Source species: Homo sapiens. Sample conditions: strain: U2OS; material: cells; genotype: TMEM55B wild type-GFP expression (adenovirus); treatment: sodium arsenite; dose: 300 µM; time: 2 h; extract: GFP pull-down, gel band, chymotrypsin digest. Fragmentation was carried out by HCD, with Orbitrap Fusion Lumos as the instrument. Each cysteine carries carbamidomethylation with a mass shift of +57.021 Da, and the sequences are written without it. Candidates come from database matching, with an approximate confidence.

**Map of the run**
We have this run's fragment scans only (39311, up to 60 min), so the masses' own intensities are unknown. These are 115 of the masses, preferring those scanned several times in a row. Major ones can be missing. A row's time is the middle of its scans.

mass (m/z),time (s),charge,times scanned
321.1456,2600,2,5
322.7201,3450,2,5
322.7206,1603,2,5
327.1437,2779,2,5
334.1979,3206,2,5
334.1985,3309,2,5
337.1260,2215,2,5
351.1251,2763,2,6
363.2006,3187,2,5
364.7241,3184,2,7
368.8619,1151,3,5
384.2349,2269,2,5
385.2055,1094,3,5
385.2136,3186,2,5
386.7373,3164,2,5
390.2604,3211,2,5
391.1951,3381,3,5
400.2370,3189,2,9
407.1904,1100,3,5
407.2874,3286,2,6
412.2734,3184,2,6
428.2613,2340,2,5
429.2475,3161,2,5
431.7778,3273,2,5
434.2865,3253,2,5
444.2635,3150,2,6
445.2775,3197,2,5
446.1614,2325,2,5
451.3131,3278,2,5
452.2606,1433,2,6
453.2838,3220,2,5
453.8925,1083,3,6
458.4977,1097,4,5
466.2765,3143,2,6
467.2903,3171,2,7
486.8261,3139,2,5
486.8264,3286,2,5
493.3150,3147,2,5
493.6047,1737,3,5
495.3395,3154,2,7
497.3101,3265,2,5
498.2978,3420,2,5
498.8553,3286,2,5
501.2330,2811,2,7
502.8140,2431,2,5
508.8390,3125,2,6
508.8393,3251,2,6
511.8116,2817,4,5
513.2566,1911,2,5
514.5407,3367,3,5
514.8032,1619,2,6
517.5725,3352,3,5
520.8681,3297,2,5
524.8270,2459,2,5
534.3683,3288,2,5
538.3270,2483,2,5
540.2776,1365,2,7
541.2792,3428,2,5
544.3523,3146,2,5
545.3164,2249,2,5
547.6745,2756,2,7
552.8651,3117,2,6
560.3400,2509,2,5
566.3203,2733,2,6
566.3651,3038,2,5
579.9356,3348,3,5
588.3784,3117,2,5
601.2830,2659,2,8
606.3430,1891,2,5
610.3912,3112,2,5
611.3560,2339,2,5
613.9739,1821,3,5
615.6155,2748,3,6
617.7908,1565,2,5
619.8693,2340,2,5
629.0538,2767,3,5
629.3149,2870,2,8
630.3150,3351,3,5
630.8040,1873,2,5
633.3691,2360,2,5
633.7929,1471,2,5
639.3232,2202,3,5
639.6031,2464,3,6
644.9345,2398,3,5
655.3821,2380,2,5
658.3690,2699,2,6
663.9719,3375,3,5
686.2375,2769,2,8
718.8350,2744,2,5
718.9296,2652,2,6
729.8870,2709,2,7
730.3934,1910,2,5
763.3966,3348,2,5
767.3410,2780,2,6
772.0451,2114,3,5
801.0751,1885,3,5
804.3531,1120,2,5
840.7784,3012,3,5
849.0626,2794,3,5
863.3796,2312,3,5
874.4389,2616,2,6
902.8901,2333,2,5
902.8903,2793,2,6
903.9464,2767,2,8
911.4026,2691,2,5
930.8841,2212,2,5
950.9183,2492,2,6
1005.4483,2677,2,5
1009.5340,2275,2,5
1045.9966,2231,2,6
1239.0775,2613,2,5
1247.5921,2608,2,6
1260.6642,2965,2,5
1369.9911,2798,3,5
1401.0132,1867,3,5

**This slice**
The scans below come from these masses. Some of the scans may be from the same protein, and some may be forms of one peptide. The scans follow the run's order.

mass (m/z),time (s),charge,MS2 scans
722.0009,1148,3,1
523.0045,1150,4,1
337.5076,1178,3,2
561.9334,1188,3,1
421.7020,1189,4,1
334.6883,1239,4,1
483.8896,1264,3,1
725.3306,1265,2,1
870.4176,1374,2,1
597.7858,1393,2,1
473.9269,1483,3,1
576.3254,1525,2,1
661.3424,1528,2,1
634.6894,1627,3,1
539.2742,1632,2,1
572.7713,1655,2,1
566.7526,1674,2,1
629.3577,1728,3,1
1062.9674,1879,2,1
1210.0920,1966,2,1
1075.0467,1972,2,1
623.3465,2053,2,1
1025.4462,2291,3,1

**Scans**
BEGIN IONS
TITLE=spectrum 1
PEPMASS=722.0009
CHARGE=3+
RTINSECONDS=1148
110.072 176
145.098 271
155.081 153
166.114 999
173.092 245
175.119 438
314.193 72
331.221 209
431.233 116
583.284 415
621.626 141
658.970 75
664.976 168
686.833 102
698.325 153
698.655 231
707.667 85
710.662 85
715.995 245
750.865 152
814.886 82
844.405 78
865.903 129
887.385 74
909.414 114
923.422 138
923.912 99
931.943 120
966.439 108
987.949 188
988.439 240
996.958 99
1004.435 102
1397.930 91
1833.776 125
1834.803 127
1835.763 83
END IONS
Proposed sequence: ATEDTEQGREGEATATADRR (prob. 0.90)
Protein: Protein AHNAK2 (AHNAK2, Q8IVF2)
Marked peaks:
* 175.12 = y1
* 331.22 = y2
* 166.11 = y2^2
* 431.23 = y8^2
* 931.94 = y17^2
* 621.63 = y17^3
* 698.33 = y19^3
* 173.09 = b2
* 988.44 = b9
* 1833.78 = b18
* 314.19 = y2-17
* 686.83 = y13-17^2
* 750.87 = y14-17^2
* 814.89 = y15-18^2
* 865.90 = y16-17^2
* 923.42 = y17-17^2
* 987.95 = y18-17^2
* 155.08 = b2-18
* 145.10 = a2
* 716.00 = precursor-18^3
* 698.66 = y19^3 isotope

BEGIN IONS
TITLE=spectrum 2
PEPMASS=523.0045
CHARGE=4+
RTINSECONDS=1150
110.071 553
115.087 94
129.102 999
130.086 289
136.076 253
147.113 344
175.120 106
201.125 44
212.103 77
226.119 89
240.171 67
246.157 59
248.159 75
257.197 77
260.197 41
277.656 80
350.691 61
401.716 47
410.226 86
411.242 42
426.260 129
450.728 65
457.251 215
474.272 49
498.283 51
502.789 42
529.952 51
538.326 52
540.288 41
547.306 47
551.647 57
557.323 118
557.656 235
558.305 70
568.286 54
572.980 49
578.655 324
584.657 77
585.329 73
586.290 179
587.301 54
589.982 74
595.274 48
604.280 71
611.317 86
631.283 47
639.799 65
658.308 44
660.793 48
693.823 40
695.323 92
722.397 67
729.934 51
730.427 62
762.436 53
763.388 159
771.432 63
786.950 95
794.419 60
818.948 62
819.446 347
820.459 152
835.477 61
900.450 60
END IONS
Proposed sequence: RKGDEPQASGYHSEGETLK (prob. 0.99)
Protein: Ubiquitin carboxyl-terminal hydrolase 54 (USP54, Q70EL1)
Marked peaks:
* 147.11 = y1
* 260.20 = y2
* 547.31 = y5
* 763.39 = y7
* 900.45 = y8
* 450.73 = y8^2
* 604.28 = y11^2
* 639.80 = y12^2
* 457.25 = b4
* 586.29 = b5
* 595.27 = b11^2
* 129.10 = y1-18
* 130.09 = y1-17
* 631.28 = y12-17^2
* 695.32 = y13-17^2
* 568.29 = b5-18
* 110.07 = imm(H)
* 136.08 = imm(Y)

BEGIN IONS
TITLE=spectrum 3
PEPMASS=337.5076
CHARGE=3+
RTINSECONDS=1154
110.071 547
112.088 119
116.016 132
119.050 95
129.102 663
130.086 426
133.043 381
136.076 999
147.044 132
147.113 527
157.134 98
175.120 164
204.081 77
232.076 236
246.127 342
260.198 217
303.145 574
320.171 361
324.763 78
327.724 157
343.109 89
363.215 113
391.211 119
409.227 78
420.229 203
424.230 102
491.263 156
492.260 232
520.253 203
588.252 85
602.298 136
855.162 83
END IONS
Proposed sequence: YRAEACIK (prob. 0.99)
Protein: Unconventional myosin-VI (MYO6, Q9UM54)
Marked peaks:
* 147.11 = y1
* 260.20 = y2
* 420.23 = y3
* 491.26 = y4
* 424.23 = y7^2
* 320.17 = b2
* 391.21 = b3
* 520.25 = b4
* 129.10 = y1-18
* 130.09 = y1-17
* 602.30 = y5-18
* 303.15 = b2-17
* 363.22 = a3
* 492.26 = a4
* 204.08 = internal AC-28
* 232.08 = internal AC
* 112.09 = imm(R-17)
* 133.04 = imm(C(cam))
* 136.08 = imm(Y)

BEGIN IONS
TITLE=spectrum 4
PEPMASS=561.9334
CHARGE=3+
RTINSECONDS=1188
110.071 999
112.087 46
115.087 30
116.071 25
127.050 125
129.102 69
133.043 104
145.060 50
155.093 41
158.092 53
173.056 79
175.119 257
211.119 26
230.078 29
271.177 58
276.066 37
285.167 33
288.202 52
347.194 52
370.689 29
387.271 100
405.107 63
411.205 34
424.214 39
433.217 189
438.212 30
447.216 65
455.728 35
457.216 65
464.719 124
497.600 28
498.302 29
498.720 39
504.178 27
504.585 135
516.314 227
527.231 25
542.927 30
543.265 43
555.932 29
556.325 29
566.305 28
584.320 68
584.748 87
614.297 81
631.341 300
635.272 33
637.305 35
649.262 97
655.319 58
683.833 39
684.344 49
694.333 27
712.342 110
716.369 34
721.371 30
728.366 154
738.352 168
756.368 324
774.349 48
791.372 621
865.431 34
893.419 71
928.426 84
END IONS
Proposed sequence: GDGARPTTHCDEVLR (prob. 0.99)
Protein: TELO2-interacting protein 2 (TTI2, Q6NXR4)
Marked peaks:
* 175.12 = y1
* 288.20 = y2
* 387.27 = y3
* 516.31 = y4
* 631.34 = y5
* 791.37 = y6
* 928.43 = y7
* 464.72 = y7^2
* 614.30 = y10^2
* 504.59 = y13^3
* 542.93 = y14^3
* 173.06 = b2
* 230.08 = b3
* 457.22 = b5
* 655.32 = b7
* 756.37 = b8
* 893.42 = b9
* 447.22 = b9^2
* 527.23 = b10^2
* 584.75 = b11^2
* 649.26 = b12^2
* 158.09 = y1-17
* 271.18 = y2-17
* 498.30 = y4-18
* 774.35 = y6-17
* 683.83 = y11-17^2
* 637.31 = b7-18
* 738.35 = b8-18
* 438.21 = b9-18^2
* 145.06 = a2
* 728.37 = a8
* 865.43 = a9
* 555.93 = precursor-18^3
* 276.07 = internal CD
* 285.17 = internal GAR
* 405.11 = internal CDE
* 504.18 = internal CDEV
* 110.07 = imm(H)
* 112.09 = imm(R-17)
* 133.04 = imm(C(cam))
* 543.27 = y14^3 isotope

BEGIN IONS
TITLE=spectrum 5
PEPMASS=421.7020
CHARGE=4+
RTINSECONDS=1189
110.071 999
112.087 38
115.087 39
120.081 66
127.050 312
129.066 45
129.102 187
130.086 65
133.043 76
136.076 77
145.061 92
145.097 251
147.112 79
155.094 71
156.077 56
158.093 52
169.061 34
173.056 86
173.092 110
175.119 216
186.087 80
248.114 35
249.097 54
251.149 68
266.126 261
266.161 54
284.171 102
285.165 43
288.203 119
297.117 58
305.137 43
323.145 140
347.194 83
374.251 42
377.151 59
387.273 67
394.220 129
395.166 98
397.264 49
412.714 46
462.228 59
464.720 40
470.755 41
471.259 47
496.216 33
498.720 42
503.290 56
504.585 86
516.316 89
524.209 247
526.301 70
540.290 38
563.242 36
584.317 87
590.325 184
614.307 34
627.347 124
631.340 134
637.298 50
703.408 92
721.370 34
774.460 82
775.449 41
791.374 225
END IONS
The same neutral mass as scan 4, at another charge and at about the same time. Recurring here: that scan's y1, y2, y3, y4, y5, y6, y7^2 and y13^3.
Proposed sequence: GDGARPTTHCDEVLR (prob. 0.99)
Protein: TELO2-interacting protein 2 (TTI2, Q6NXR4)
Marked peaks:
* 175.12 = y1
* 288.20 = y2
* 387.27 = y3
* 516.32 = y4
* 631.34 = y5
* 791.37 = y6
* 464.72 = y7^2
* 504.59 = y13^3
* 173.06 = b2
* 158.09 = y1-17
* 145.06 = a2
* 285.17 = internal GAR
* 110.07 = imm(H)
* 112.09 = imm(R-17)
* 133.04 = imm(C(cam))

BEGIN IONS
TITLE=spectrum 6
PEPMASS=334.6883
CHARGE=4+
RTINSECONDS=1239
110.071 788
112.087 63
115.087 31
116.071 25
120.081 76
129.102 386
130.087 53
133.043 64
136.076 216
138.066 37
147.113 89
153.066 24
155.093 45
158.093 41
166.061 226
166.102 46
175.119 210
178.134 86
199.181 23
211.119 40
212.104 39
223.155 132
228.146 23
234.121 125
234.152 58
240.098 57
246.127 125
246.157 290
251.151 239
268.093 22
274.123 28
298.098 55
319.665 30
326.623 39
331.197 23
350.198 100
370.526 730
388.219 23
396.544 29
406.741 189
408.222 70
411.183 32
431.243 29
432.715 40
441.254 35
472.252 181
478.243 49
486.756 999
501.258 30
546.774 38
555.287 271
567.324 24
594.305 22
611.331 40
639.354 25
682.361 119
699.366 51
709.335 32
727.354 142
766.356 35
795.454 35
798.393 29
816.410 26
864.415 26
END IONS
Proposed sequence: ILHCLARPEAR (prob. 0.99)
Protein: TELO2-interacting protein 2 (TTI2, Q6NXR4)
Marked peaks:
* 175.12 = y1
* 246.16 = y2
* 472.25 = y4
* 350.20 = y6^2
* 406.74 = y7^2
* 486.76 = y8^2
* 555.29 = y9^2
* 370.53 = y9^3
* 408.22 = y10^3
* 158.09 = y1-17
* 228.15 = y2-18
* 611.33 = y5-17
* 682.36 = y6-17
* 795.45 = y7-17
* 478.24 = y8-17^2
* 546.77 = y9-17^2
* 199.18 = a2
* 223.16 = internal LH-28
* 246.13 = internal CL-28
* 251.15 = internal LH
* 274.12 = internal CL
* 298.10 = internal HC
* 411.18 = internal LHC
* 501.26 = internal CLAR
* 110.07 = imm(H)
* 112.09 = imm(R-17)
* 133.04 = imm(C(cam))

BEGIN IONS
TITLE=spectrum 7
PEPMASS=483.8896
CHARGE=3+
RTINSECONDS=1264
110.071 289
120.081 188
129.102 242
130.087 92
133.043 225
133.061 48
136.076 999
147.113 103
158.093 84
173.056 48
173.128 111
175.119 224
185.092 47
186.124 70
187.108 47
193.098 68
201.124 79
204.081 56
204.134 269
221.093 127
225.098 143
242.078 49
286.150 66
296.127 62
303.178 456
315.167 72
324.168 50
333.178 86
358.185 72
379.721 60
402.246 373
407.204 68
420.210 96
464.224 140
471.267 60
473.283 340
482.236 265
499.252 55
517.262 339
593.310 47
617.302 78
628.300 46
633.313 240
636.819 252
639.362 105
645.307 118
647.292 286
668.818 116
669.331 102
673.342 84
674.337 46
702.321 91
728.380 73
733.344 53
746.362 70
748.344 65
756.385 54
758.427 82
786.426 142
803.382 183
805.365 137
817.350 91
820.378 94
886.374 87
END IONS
Proposed sequence: HSVTGYGDCAVGAR (prob. 0.99)
Protein: LIM domain-containing protein ajuba (AJUBA, Q96IF1)
Marked peaks:
* 175.12 = y1
* 303.18 = y3
* 402.25 = y4
* 473.28 = y5
* 633.31 = y6
* 748.34 = y7
* 805.37 = y8
* 225.10 = b2
* 324.17 = b3
* 482.24 = b5
* 702.32 = b7
* 817.35 = b8
* 158.09 = y1-17
* 286.15 = y3-17
* 407.20 = b4-18
* 464.22 = b5-18
* 173.06 = internal GD
* 187.11 = internal SV
* 193.10 = internal GY-28
* 221.09 = internal GY
* 110.07 = imm(H)
* 133.04 = imm(C(cam))
* 136.08 = imm(Y)
Probable co-eluting peptide: ISNRPAFM(+15.99)PSEGK, charge 3, m/z 483.91; its peaks: y1 147.11, b2 201.12, y2 204.13, b3 315.17, y3 333.18, y4 420.21, b4 471.27, y5 517.26, b6 639.36, b7 786.43

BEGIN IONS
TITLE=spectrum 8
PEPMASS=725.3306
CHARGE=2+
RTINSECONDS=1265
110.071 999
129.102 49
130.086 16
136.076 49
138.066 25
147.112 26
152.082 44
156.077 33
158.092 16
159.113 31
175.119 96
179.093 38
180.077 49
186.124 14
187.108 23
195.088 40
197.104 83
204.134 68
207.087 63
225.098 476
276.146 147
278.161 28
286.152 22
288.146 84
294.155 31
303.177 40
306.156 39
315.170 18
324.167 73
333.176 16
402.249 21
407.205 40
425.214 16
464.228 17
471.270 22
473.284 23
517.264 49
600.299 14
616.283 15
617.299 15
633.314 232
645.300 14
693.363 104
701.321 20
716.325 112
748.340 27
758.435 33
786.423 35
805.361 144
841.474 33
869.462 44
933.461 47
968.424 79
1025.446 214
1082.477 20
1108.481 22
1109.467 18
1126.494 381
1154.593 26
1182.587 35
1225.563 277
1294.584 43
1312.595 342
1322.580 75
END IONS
Same neutral mass as scan 7, at another charge and at about the same time. Shared peaks include scan 7's b3, y1, y3, y4, y5, y6, y7 and y8.
Proposed sequence: HSVTGYGDCAVGAR (prob. 0.99)
Protein: LIM domain-containing protein ajuba (AJUBA, Q96IF1)
Marked peaks:
* 175.12 = y1
* 303.18 = y3
* 402.25 = y4
* 473.28 = y5
* 633.31 = y6
* 748.34 = y7
* 805.36 = y8
* 968.42 = y9
* 1025.45 = y10
* 1126.49 = y11
* 1225.56 = y12
* 1312.60 = y13
* 225.10 = b2
* 324.17 = b3
* 425.21 = b4
* 645.30 = b6
* 158.09 = y1-17
* 286.15 = y3-17
* 616.28 = y6-17
* 1108.48 = y11-18
* 1109.47 = y11-17
* 1294.58 = y13-18
* 207.09 = b2-18
* 306.16 = b3-18
* 407.21 = b4-18
* 464.23 = b5-18
* 197.10 = a2
* 716.33 = precursor-18^2
* 159.11 = internal SV-28
* 187.11 = internal SV
* 110.07 = imm(H)
* 136.08 = imm(Y)
Probable co-eluting peptide: ISNRPAFM(+15.99)PSEGK, charge 2, m/z 725.36; its peaks: y1 147.11, y2 204.13, y3 333.18, b4 471.27, y5 517.26, b7 786.42, b8 933.46

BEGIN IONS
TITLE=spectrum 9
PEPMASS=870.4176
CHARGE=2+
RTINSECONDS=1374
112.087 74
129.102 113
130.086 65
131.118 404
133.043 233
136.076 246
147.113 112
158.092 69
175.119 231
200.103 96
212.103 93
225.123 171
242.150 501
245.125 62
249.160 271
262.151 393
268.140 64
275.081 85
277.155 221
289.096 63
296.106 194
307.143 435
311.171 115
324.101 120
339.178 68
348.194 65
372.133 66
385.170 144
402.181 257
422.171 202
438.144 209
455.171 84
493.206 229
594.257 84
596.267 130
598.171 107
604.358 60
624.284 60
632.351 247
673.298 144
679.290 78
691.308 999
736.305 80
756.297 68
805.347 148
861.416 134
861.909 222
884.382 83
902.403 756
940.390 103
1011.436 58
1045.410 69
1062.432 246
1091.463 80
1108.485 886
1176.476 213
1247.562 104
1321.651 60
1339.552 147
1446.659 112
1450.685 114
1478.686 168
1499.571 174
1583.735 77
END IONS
Proposed sequence: LYAQRPAGFGCQESR (prob. 0.99)
Protein: LIM domain-containing protein ajuba (AJUBA, Q96IF1)
Marked peaks:
* 175.12 = y1
* 262.15 = y2
* 736.31 = y6
* 940.39 = y8
* 1011.44 = y9
* 1108.49 = y10
* 277.16 = b2
* 348.19 = b3
* 632.35 = b5
* 1478.69 = b13
* 158.09 = y1-17
* 245.13 = y2-17
* 1091.46 = y10-17
* 1247.56 = y11-17
* 624.28 = y11-17^2
* 1446.66 = y13-17
* 249.16 = a2
* 604.36 = a5
* 1450.69 = a13
* 861.42 = precursor-18^2
* 861.91 = precursor-17^2
* 112.09 = imm(R-17)
* 133.04 = imm(C(cam))
* 136.08 = imm(Y)

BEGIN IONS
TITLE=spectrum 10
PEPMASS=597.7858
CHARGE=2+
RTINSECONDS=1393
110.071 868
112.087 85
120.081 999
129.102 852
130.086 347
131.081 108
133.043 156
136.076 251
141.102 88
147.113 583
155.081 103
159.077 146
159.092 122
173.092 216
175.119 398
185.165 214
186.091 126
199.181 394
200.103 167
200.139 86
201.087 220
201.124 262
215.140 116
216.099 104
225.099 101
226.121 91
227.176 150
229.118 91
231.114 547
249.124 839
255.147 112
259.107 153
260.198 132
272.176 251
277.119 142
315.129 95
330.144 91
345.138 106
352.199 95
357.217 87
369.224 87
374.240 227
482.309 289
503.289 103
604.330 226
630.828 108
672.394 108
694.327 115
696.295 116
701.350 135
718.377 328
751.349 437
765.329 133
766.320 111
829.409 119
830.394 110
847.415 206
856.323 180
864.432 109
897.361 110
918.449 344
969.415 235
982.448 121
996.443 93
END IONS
Proposed sequence: EFAENTENLK (prob. 0.99)
Protein: Pleckstrin homology domain-containing family A member 8 (PLEKHA8, Q96JA3)
Marked peaks:
* 147.11 = y1
* 260.20 = y2
* 374.24 = y3
* 503.29 = y4
* 604.33 = y5
* 718.38 = y6
* 847.42 = y7
* 918.45 = y8
* 277.12 = b2
* 129.10 = y1-18
* 130.09 = y1-17
* 357.22 = y3-17
* 701.35 = y6-17
* 829.41 = y7-18
* 830.39 = y7-17
* 259.11 = b2-18
* 330.14 = b3-18
* 249.12 = a2
* 315.13 = internal AEN
* 120.08 = imm(F)

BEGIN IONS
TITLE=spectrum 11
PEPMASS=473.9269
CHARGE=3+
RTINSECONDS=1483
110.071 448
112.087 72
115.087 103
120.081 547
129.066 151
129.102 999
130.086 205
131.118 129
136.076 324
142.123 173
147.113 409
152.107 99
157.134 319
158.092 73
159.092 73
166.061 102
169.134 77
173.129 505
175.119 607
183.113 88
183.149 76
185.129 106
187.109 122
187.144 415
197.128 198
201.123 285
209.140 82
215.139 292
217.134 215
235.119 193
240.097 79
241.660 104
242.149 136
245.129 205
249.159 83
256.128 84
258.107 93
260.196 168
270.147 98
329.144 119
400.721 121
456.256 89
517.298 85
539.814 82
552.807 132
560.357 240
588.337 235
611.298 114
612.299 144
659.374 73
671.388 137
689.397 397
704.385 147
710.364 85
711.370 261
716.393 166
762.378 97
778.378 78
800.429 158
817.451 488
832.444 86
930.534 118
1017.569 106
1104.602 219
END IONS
Proposed sequence: VKPFMTGAAEQIK (prob. 0.99)
Protein: Translationally-controlled tumor protein (TPT1, P13693) (or a close relative)
Marked peaks:
* 147.11 = y1
* 260.20 = y2
* 517.30 = y4
* 588.34 = y5
* 659.37 = y6
* 716.39 = y7
* 817.45 = y8
* 704.39 = b6
* 832.44 = b8
* 129.10 = y1-18
* 130.09 = y1-17
* 800.43 = y8-17
* 329.14 = internal AEQ
* 120.08 = imm(F)

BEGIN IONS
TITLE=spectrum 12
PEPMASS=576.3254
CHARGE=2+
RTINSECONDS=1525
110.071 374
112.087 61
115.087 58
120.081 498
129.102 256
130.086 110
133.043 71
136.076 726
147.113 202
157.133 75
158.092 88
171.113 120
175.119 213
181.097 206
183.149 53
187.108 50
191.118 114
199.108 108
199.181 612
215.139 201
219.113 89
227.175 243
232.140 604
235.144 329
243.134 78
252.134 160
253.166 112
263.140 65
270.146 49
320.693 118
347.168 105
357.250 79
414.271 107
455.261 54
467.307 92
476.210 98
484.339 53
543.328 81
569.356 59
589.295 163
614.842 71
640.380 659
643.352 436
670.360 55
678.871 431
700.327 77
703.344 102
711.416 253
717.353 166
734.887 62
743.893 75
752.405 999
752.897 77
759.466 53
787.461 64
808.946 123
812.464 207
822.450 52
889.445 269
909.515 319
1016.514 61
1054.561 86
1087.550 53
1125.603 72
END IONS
Proposed sequence: LEPTAPALSPR (prob. 0.99)
Protein: LIM domain-containing protein ajuba (AJUBA, Q96IF1)
Marked peaks:
* 175.12 = y1
* 543.33 = y5
* 640.38 = y6
* 320.69 = y6^2
* 711.42 = y7
* 812.46 = y8
* 909.52 = y9
* 455.26 = y9^2
* 243.13 = b2
* 158.09 = y1-17
* 215.14 = a2
* 112.09 = imm(R-17)

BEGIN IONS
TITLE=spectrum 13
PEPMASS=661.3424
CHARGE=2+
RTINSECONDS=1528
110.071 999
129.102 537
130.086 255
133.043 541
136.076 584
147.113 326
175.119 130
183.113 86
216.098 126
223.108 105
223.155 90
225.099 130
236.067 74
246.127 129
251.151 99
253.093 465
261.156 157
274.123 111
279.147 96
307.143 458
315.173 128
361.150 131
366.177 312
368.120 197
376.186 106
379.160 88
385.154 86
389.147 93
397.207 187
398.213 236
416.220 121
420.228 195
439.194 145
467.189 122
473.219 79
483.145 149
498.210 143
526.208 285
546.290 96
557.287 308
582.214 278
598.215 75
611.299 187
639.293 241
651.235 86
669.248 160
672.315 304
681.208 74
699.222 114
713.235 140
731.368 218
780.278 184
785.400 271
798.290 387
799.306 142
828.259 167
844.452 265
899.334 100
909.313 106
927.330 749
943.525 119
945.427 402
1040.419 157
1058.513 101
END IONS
Proposed sequence: YSQVLANGLDNK (prob. 0.99)
Protein: Small ribosomal subunit protein uS13 (RPS18, P62269)
Marked peaks:
* 147.11 = y1
* 261.16 = y2
* 376.19 = y3
* 546.29 = y5
* 731.37 = y7
* 844.45 = y8
* 943.53 = y9
* 379.16 = b3
* 129.10 = y1-18
* 130.09 = y1-17
* 361.15 = b3-18
* 223.11 = a2
* 136.08 = imm(Y)
Probable co-eluting peptide: VDDHDSEEICLDHLCK, charge 3, m/z 662.28; its peaks: y2 307.14, y3 420.23, b4 467.19, y4 557.29, b5 582.21, b6 669.25, y5 672.32, y6 785.40, b7 798.29, b8 927.33, y7 945.43, b9 1040.42, y8 1058.51

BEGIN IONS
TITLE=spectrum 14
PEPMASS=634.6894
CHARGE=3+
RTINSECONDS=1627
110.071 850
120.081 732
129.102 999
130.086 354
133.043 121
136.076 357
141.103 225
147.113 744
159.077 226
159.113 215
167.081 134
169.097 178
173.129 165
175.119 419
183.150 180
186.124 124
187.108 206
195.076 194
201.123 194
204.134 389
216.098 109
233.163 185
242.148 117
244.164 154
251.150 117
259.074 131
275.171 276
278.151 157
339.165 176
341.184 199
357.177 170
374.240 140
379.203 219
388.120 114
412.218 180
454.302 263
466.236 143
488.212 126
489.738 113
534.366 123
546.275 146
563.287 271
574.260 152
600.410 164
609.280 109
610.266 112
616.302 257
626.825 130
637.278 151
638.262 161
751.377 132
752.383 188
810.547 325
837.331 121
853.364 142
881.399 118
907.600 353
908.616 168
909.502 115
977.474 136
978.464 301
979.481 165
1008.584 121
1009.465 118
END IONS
Proposed sequence: QM(+15.99)ELHPDKPPILLVAGK (prob. 0.99)
Protein: Unconventional myosin-VI (MYO6, Q9UM54)
Marked peaks:
* 147.11 = y1
* 204.13 = y2
* 275.17 = y3
* 374.24 = y4
* 244.16 = y5^2
* 600.41 = y6
* 810.55 = y8
* 907.60 = y9
* 454.30 = y9^2
* 129.10 = y1-18
* 130.09 = y1-17
* 186.12 = y2-18
* 187.11 = y2-17
* 259.07 = b2-17
* 388.12 = b3-17
* 637.28 = b5-18
* 638.26 = b5-17
* 341.18 = internal PDK
* 534.37 = internal PPILL
* 110.07 = imm(H)

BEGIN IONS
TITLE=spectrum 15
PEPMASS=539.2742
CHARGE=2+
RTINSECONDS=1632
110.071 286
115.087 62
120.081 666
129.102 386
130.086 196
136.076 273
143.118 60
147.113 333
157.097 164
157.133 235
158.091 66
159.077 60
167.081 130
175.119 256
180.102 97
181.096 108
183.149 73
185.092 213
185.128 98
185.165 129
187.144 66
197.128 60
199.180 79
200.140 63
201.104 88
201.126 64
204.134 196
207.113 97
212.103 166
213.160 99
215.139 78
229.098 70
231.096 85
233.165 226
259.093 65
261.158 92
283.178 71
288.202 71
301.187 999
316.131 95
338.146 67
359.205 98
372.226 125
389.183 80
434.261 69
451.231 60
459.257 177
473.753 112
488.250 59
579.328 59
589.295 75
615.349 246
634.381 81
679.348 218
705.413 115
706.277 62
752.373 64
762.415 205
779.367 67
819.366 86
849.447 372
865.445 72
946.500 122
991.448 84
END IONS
Proposed sequence: MPSFGVSAPGK (prob. 0.99)
Protein: Protein AHNAK2 (AHNAK2, Q8IVF2)
Marked peaks:
* 147.11 = y1
* 204.13 = y2
* 301.19 = y3
* 372.23 = y4
* 459.26 = y5
* 615.35 = y7
* 762.42 = y8
* 849.45 = y9
* 946.50 = y10
* 473.75 = y10^2
* 229.10 = b2
* 316.13 = b3
* 129.10 = y1-18
* 130.09 = y1-17
* 283.18 = y3-18
* 201.10 = a2
* 157.10 = internal GV
* 159.08 = internal SA
* 167.08 = internal PS-18
* 185.09 = internal PS
* 389.18 = internal PSFG
* 488.25 = internal PSFGV
* 120.08 = imm(F)

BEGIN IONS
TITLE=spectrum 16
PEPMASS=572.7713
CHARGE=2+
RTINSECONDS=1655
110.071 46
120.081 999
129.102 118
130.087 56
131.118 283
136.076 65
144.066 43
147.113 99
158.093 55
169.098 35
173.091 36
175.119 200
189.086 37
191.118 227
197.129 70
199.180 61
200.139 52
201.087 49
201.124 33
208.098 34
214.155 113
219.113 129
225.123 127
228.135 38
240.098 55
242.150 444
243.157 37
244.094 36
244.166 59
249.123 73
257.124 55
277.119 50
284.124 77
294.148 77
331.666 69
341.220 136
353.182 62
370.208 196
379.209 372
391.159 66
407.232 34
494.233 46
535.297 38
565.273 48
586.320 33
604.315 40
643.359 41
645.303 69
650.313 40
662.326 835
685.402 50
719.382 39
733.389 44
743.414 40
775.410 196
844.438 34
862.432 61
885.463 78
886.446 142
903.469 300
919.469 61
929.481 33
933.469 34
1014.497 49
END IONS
Proposed sequence: FAEFDQIM(+15.99)K (prob. 0.99)
Protein: Unconventional myosin-VI (MYO6, Q9UM54)
Marked peaks:
* 147.11 = y1
* 294.15 = y2
* 407.23 = y3
* 535.30 = y4
* 650.31 = y5
* 219.11 = b2
* 129.10 = y1-18
* 130.09 = y1-17
* 277.12 = y2-17
* 586.32 = y5-64
* 733.39 = y6-64
* 862.43 = y7-64
* 933.47 = y8-64
* 191.12 = a2
* 391.16 = internal FDQ
* 120.08 = imm(F)
Probable co-eluting peptide: LQQLPADFGR, charge 2, m/z 572.81; its peaks: y1 175.12, b2 242.15, b3 370.21, y3 379.21, y4 494.23, y5 565.27, y6 662.33, y7 775.41, y8 903.47

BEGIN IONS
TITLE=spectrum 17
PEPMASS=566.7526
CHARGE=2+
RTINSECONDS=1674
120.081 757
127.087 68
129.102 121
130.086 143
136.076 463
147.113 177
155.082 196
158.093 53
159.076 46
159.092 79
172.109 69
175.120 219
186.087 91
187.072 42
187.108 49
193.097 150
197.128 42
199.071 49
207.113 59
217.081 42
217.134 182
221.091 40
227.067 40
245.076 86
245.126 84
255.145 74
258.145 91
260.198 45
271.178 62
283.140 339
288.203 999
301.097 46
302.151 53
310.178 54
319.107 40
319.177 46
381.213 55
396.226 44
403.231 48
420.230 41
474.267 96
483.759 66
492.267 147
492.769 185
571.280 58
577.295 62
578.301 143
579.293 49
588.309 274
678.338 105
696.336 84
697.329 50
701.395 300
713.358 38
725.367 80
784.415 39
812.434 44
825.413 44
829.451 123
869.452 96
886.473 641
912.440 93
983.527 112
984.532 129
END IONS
Proposed sequence: EDYFGTCIK (prob. 0.99)
Protein: LIM domain-containing protein ajuba (AJUBA, Q96IF1)
Marked peaks:
* 147.11 = y1
* 260.20 = y2
* 420.23 = y3
* 578.30 = y5
* 725.37 = y6
* 245.08 = b2
* 129.10 = y1-18
* 130.09 = y1-17
* 227.07 = b2-18
* 217.08 = a2
* 301.10 = internal GTC-18
* 319.11 = internal GTC
* 120.08 = imm(F)
* 136.08 = imm(Y)
Probable co-eluting peptide: FPGQLNADLR, charge 2, m/z 565.80; its peaks: y1 175.12, y2 288.20, b3 302.15, y3 403.23, y4 474.27, y5 588.31, y6 701.40, y7 829.45, y8 886.47, y9 983.53

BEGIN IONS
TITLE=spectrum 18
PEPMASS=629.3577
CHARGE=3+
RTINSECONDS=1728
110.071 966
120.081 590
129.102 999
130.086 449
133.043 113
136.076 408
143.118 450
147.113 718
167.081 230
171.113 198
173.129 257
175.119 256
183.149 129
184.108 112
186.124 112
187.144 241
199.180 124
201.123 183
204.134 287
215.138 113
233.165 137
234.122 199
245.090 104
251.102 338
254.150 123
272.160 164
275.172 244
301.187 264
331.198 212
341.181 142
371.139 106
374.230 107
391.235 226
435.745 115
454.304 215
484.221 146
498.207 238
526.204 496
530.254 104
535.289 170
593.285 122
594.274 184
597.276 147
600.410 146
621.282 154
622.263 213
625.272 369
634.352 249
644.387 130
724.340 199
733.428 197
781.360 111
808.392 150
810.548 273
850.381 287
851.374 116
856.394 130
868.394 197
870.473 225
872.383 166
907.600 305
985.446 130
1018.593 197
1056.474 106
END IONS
Against scan 14, this peptide measures about 16.00 Da lighter. Recurring here: that scan's y1, y2, y3, y6, y8, y9 and y9^2.
Proposed sequence: QMELHPDKPPILLVAGK (prob. 0.90)
Protein: Unconventional myosin-VI (MYO6, Q9UM54)
Marked peaks:
* 147.11 = y1
* 204.13 = y2
* 275.17 = y3
* 600.41 = y6
* 810.55 = y8
* 907.60 = y9
* 454.30 = y9^2
* 851.37 = b7
* 870.47 = b16^2
* 129.10 = y1-18
* 130.09 = y1-17
* 186.12 = y2-18
* 371.14 = b3-18
* 484.22 = b4-18
* 621.28 = b5-18
* 622.26 = b5-17
* 530.25 = b9-17^2
* 341.18 = internal PDK
* 535.29 = internal PDKPP
* 110.07 = imm(H)

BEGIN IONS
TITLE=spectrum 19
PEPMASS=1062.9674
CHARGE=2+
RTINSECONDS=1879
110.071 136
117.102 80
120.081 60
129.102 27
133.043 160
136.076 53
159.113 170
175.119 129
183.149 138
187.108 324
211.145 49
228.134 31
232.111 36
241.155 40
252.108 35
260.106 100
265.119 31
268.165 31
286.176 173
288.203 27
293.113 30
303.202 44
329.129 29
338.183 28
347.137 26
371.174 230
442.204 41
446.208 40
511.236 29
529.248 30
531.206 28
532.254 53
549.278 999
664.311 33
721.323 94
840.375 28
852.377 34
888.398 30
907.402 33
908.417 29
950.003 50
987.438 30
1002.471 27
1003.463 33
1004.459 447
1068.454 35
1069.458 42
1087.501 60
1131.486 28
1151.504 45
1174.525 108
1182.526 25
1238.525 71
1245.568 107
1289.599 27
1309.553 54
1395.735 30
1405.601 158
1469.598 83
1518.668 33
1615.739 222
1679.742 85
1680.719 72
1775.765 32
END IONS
Proposed sequence: SVVCPICASM(+15.99)PWGDPNYR (prob. 0.99)
Protein: E3 ubiquitin-protein ligase RNF114 (RNF114, Q9Y508)
Marked peaks:
* 175.12 = y1
* 338.18 = y2
* 549.28 = y4
* 664.31 = y5
* 721.32 = y6
* 907.40 = y7
* 1004.46 = y8
* 1151.50 = y9
* 1238.53 = y10
* 1309.55 = y11
* 1469.60 = y12
* 1679.74 = y14
* 840.38 = y14^2
* 187.11 = b2
* 286.18 = b3
* 446.21 = b4
* 532.25 = y4-17
* 987.44 = y8-17
* 1087.50 = y9-64
* 1174.53 = y10-64
* 1245.57 = y11-64
* 1405.60 = y12-64
* 1615.74 = y14-64
* 1775.77 = y15-64
* 268.17 = b3-18
* 159.11 = a2
* 183.15 = internal PI-28
* 211.15 = internal PI
* 232.11 = internal VC-28
* 260.11 = internal VC
* 371.17 = internal CPI
* 529.25 = internal PICAS
* 531.21 = internal CPIC
* 133.04 = imm(C(cam))
* 136.08 = imm(Y)

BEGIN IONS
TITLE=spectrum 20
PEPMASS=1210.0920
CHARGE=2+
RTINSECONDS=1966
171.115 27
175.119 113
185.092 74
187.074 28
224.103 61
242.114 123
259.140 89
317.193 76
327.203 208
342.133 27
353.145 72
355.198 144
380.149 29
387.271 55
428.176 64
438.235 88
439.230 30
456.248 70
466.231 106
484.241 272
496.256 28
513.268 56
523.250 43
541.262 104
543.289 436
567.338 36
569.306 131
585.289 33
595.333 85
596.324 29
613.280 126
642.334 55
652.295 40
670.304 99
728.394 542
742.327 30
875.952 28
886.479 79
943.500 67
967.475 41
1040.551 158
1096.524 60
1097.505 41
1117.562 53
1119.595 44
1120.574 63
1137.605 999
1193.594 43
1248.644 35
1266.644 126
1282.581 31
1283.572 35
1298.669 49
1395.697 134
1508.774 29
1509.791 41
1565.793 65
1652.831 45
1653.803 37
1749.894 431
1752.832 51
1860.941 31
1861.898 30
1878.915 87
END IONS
Proposed sequence: GEPSGIEPSGLEEPPGPFVPEAAR (prob. 0.99)
Protein: LIM domain-containing protein ajuba (AJUBA, Q96IF1)
Marked peaks:
* 175.12 = y1
* 317.19 = y3
* 543.29 = y5
* 886.48 = y8
* 943.50 = y9
* 1040.55 = y10
* 1137.61 = y11
* 1266.64 = y12
* 1395.70 = y13
* 1508.77 = y14
* 1565.79 = y15
* 1652.83 = y16
* 1749.89 = y17
* 1878.92 = y18
* 187.07 = b2
* 428.18 = b5
* 541.26 = b6
* 670.30 = b7
* 1282.58 = b13
* 1119.60 = y11-18
* 1120.57 = y11-17
* 1248.64 = y12-18
* 1861.90 = y18-17
* 353.15 = b4-18
* 523.25 = b6-18
* 652.30 = b7-18
* 513.27 = a6
* 185.09 = internal PS
* 224.10 = internal PSG-18
* 242.11 = internal PSG
* 355.20 = internal PSGI
* 484.24 = internal PSGIE
* 496.26 = internal PPGPF
* 613.28 = internal PSGLEE

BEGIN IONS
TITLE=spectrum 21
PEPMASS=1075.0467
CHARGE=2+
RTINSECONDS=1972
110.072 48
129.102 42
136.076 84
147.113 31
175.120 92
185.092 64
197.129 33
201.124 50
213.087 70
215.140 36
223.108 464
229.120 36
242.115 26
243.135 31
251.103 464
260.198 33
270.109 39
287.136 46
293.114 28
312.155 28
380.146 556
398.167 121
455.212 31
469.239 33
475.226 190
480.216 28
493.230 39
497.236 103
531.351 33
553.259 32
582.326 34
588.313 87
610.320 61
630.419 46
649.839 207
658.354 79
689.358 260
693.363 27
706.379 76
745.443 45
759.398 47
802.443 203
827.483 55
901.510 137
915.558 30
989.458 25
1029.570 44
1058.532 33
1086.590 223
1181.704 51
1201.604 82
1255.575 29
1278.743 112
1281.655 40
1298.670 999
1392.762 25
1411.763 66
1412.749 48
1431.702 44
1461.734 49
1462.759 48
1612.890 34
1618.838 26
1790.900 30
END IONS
Proposed sequence: EVTTTGVSNSEEGIDVGTLLK (prob. 0.90)
Protein: Pleckstrin homology domain-containing family A member 8 (PLEKHA8, Q96JA3) (or a close relative)
Marked peaks:
* 147.11 = y1
* 260.20 = y2
* 531.35 = y5
* 630.42 = y6
* 745.44 = y7
* 915.56 = y9
* 1461.73 = y14
* 229.12 = b2
* 129.10 = y1-18
* 312.16 = b3-18
* 201.12 = a2

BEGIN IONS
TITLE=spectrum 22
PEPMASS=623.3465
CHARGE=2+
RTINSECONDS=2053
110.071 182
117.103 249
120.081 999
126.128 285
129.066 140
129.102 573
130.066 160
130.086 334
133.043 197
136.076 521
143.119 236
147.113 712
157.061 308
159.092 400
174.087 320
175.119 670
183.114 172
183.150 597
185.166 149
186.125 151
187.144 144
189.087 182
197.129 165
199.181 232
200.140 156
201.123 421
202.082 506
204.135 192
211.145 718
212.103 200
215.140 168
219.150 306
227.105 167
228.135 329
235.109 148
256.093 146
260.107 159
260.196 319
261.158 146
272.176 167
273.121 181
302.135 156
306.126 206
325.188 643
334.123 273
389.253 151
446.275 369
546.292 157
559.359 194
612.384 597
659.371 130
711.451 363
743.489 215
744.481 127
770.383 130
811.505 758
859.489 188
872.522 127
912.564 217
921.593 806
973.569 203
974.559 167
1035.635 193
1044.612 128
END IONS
Proposed sequence: NSATEALLWLK (prob. 0.99)
Protein: Pleckstrin homology domain-containing family A member 8 (PLEKHA8, Q96JA3) (or a close relative)
Marked peaks:
* 147.11 = y1
* 260.20 = y2
* 446.28 = y3
* 559.36 = y4
* 743.49 = y6
* 872.52 = y7
* 973.57 = y8
* 1044.61 = y9
* 202.08 = b2
* 273.12 = b3
* 129.10 = y1-18
* 130.09 = y1-17
* 256.09 = b3-17
* 174.09 = a2
* 302.14 = internal ATE
* 159.09 = imm(W)

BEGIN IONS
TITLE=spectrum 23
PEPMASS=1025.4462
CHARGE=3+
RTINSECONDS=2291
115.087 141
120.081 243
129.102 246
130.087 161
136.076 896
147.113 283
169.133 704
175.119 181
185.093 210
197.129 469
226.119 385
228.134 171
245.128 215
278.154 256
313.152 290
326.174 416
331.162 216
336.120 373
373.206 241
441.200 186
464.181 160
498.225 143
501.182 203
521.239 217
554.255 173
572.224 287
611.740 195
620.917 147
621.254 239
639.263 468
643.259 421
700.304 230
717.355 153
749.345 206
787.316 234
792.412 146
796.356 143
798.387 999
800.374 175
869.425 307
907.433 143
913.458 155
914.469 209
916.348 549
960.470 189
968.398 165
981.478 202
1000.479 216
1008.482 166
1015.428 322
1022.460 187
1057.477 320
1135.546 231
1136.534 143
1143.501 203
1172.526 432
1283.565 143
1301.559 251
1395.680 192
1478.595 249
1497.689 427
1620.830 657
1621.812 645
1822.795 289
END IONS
Proposed sequence: no confident match

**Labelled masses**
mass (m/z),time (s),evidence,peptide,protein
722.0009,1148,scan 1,ATEDTEQGREGEATATADRR,AHNAK2
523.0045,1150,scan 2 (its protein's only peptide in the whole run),RKGDEPQASGYHSEGETLK,USP54 (rests on one peptide)
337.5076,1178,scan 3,YRAEACIK,MYO6
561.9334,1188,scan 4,GDGARPTTHCDEVLR,TTI2
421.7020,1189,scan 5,GDGARPTTHCDEVLR,TTI2
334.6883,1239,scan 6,ILHCLARPEAR,TTI2
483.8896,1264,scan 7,HSVTGYGDCAVGAR,AJUBA
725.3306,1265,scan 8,HSVTGYGDCAVGAR,AJUBA
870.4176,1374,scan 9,LYAQRPAGFGCQESR,AJUBA
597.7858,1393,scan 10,EFAENTENLK,PLEKHA8
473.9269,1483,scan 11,VKPFMTGAAEQIK,TPT1 (or a close relative)
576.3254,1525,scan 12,LEPTAPALSPR,AJUBA
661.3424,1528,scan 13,YSQVLANGLDNK,RPS18
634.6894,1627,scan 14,QM(+15.99)ELHPDKPPILLVAGK,MYO6
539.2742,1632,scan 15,MPSFGVSAPGK,AHNAK2
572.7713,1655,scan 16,FAEFDQIM(+15.99)K,MYO6
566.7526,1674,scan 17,EDYFGTCIK,AJUBA
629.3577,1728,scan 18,QMELHPDKPPILLVAGK,MYO6
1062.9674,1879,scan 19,SVVCPICASM(+15.99)PWGDPNYR,RNF114
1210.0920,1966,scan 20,GEPSGIEPSGLEEPPGPFVPEAAR,AJUBA
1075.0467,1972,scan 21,EVTTTGVSNSEEGIDVGTLLK,PLEKHA8 (or a close relative)
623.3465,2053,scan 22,NSATEALLWLK,PLEKHA8 (or a close relative)
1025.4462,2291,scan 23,unlabelled,-

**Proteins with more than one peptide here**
- Scans 1 and 15: 2 peptides of Protein AHNAK2 (AHNAK2, Q8IVF2). These scans cover residues 605-624 and 840-850 of its 5795 residues.
- Scans 3, 14, 16 and 18: 3 peptides of Unconventional myosin-VI (MYO6, Q9UM54). These scans cover residues 763-771, 812-819 and 1214-1230 of its 1294 residues.
- Scans 4, 5 and 6: 2 peptides of TELO2-interacting protein 2 (TTI2, Q6NXR4). These scans cover residues 33-43 and 330-344 of its 508 residues.
- Scans 7, 8, 9, 12, 17 and 20: 5 peptides of LIM domain-containing protein ajuba (AJUBA, Q96IF1). These scans cover residues 111-121, 214-228, 262-275, 299-322 and 332-340 of its 538 residues.
- Scans 10, 21 and 22: 3 peptides of Pleckstrin homology domain-containing family A member 8 (PLEKHA8, Q96JA3). These scans cover residues 105-114, 136-156 and 399-409 of its 519 residues. 2 of the peptides could also come from a close relative.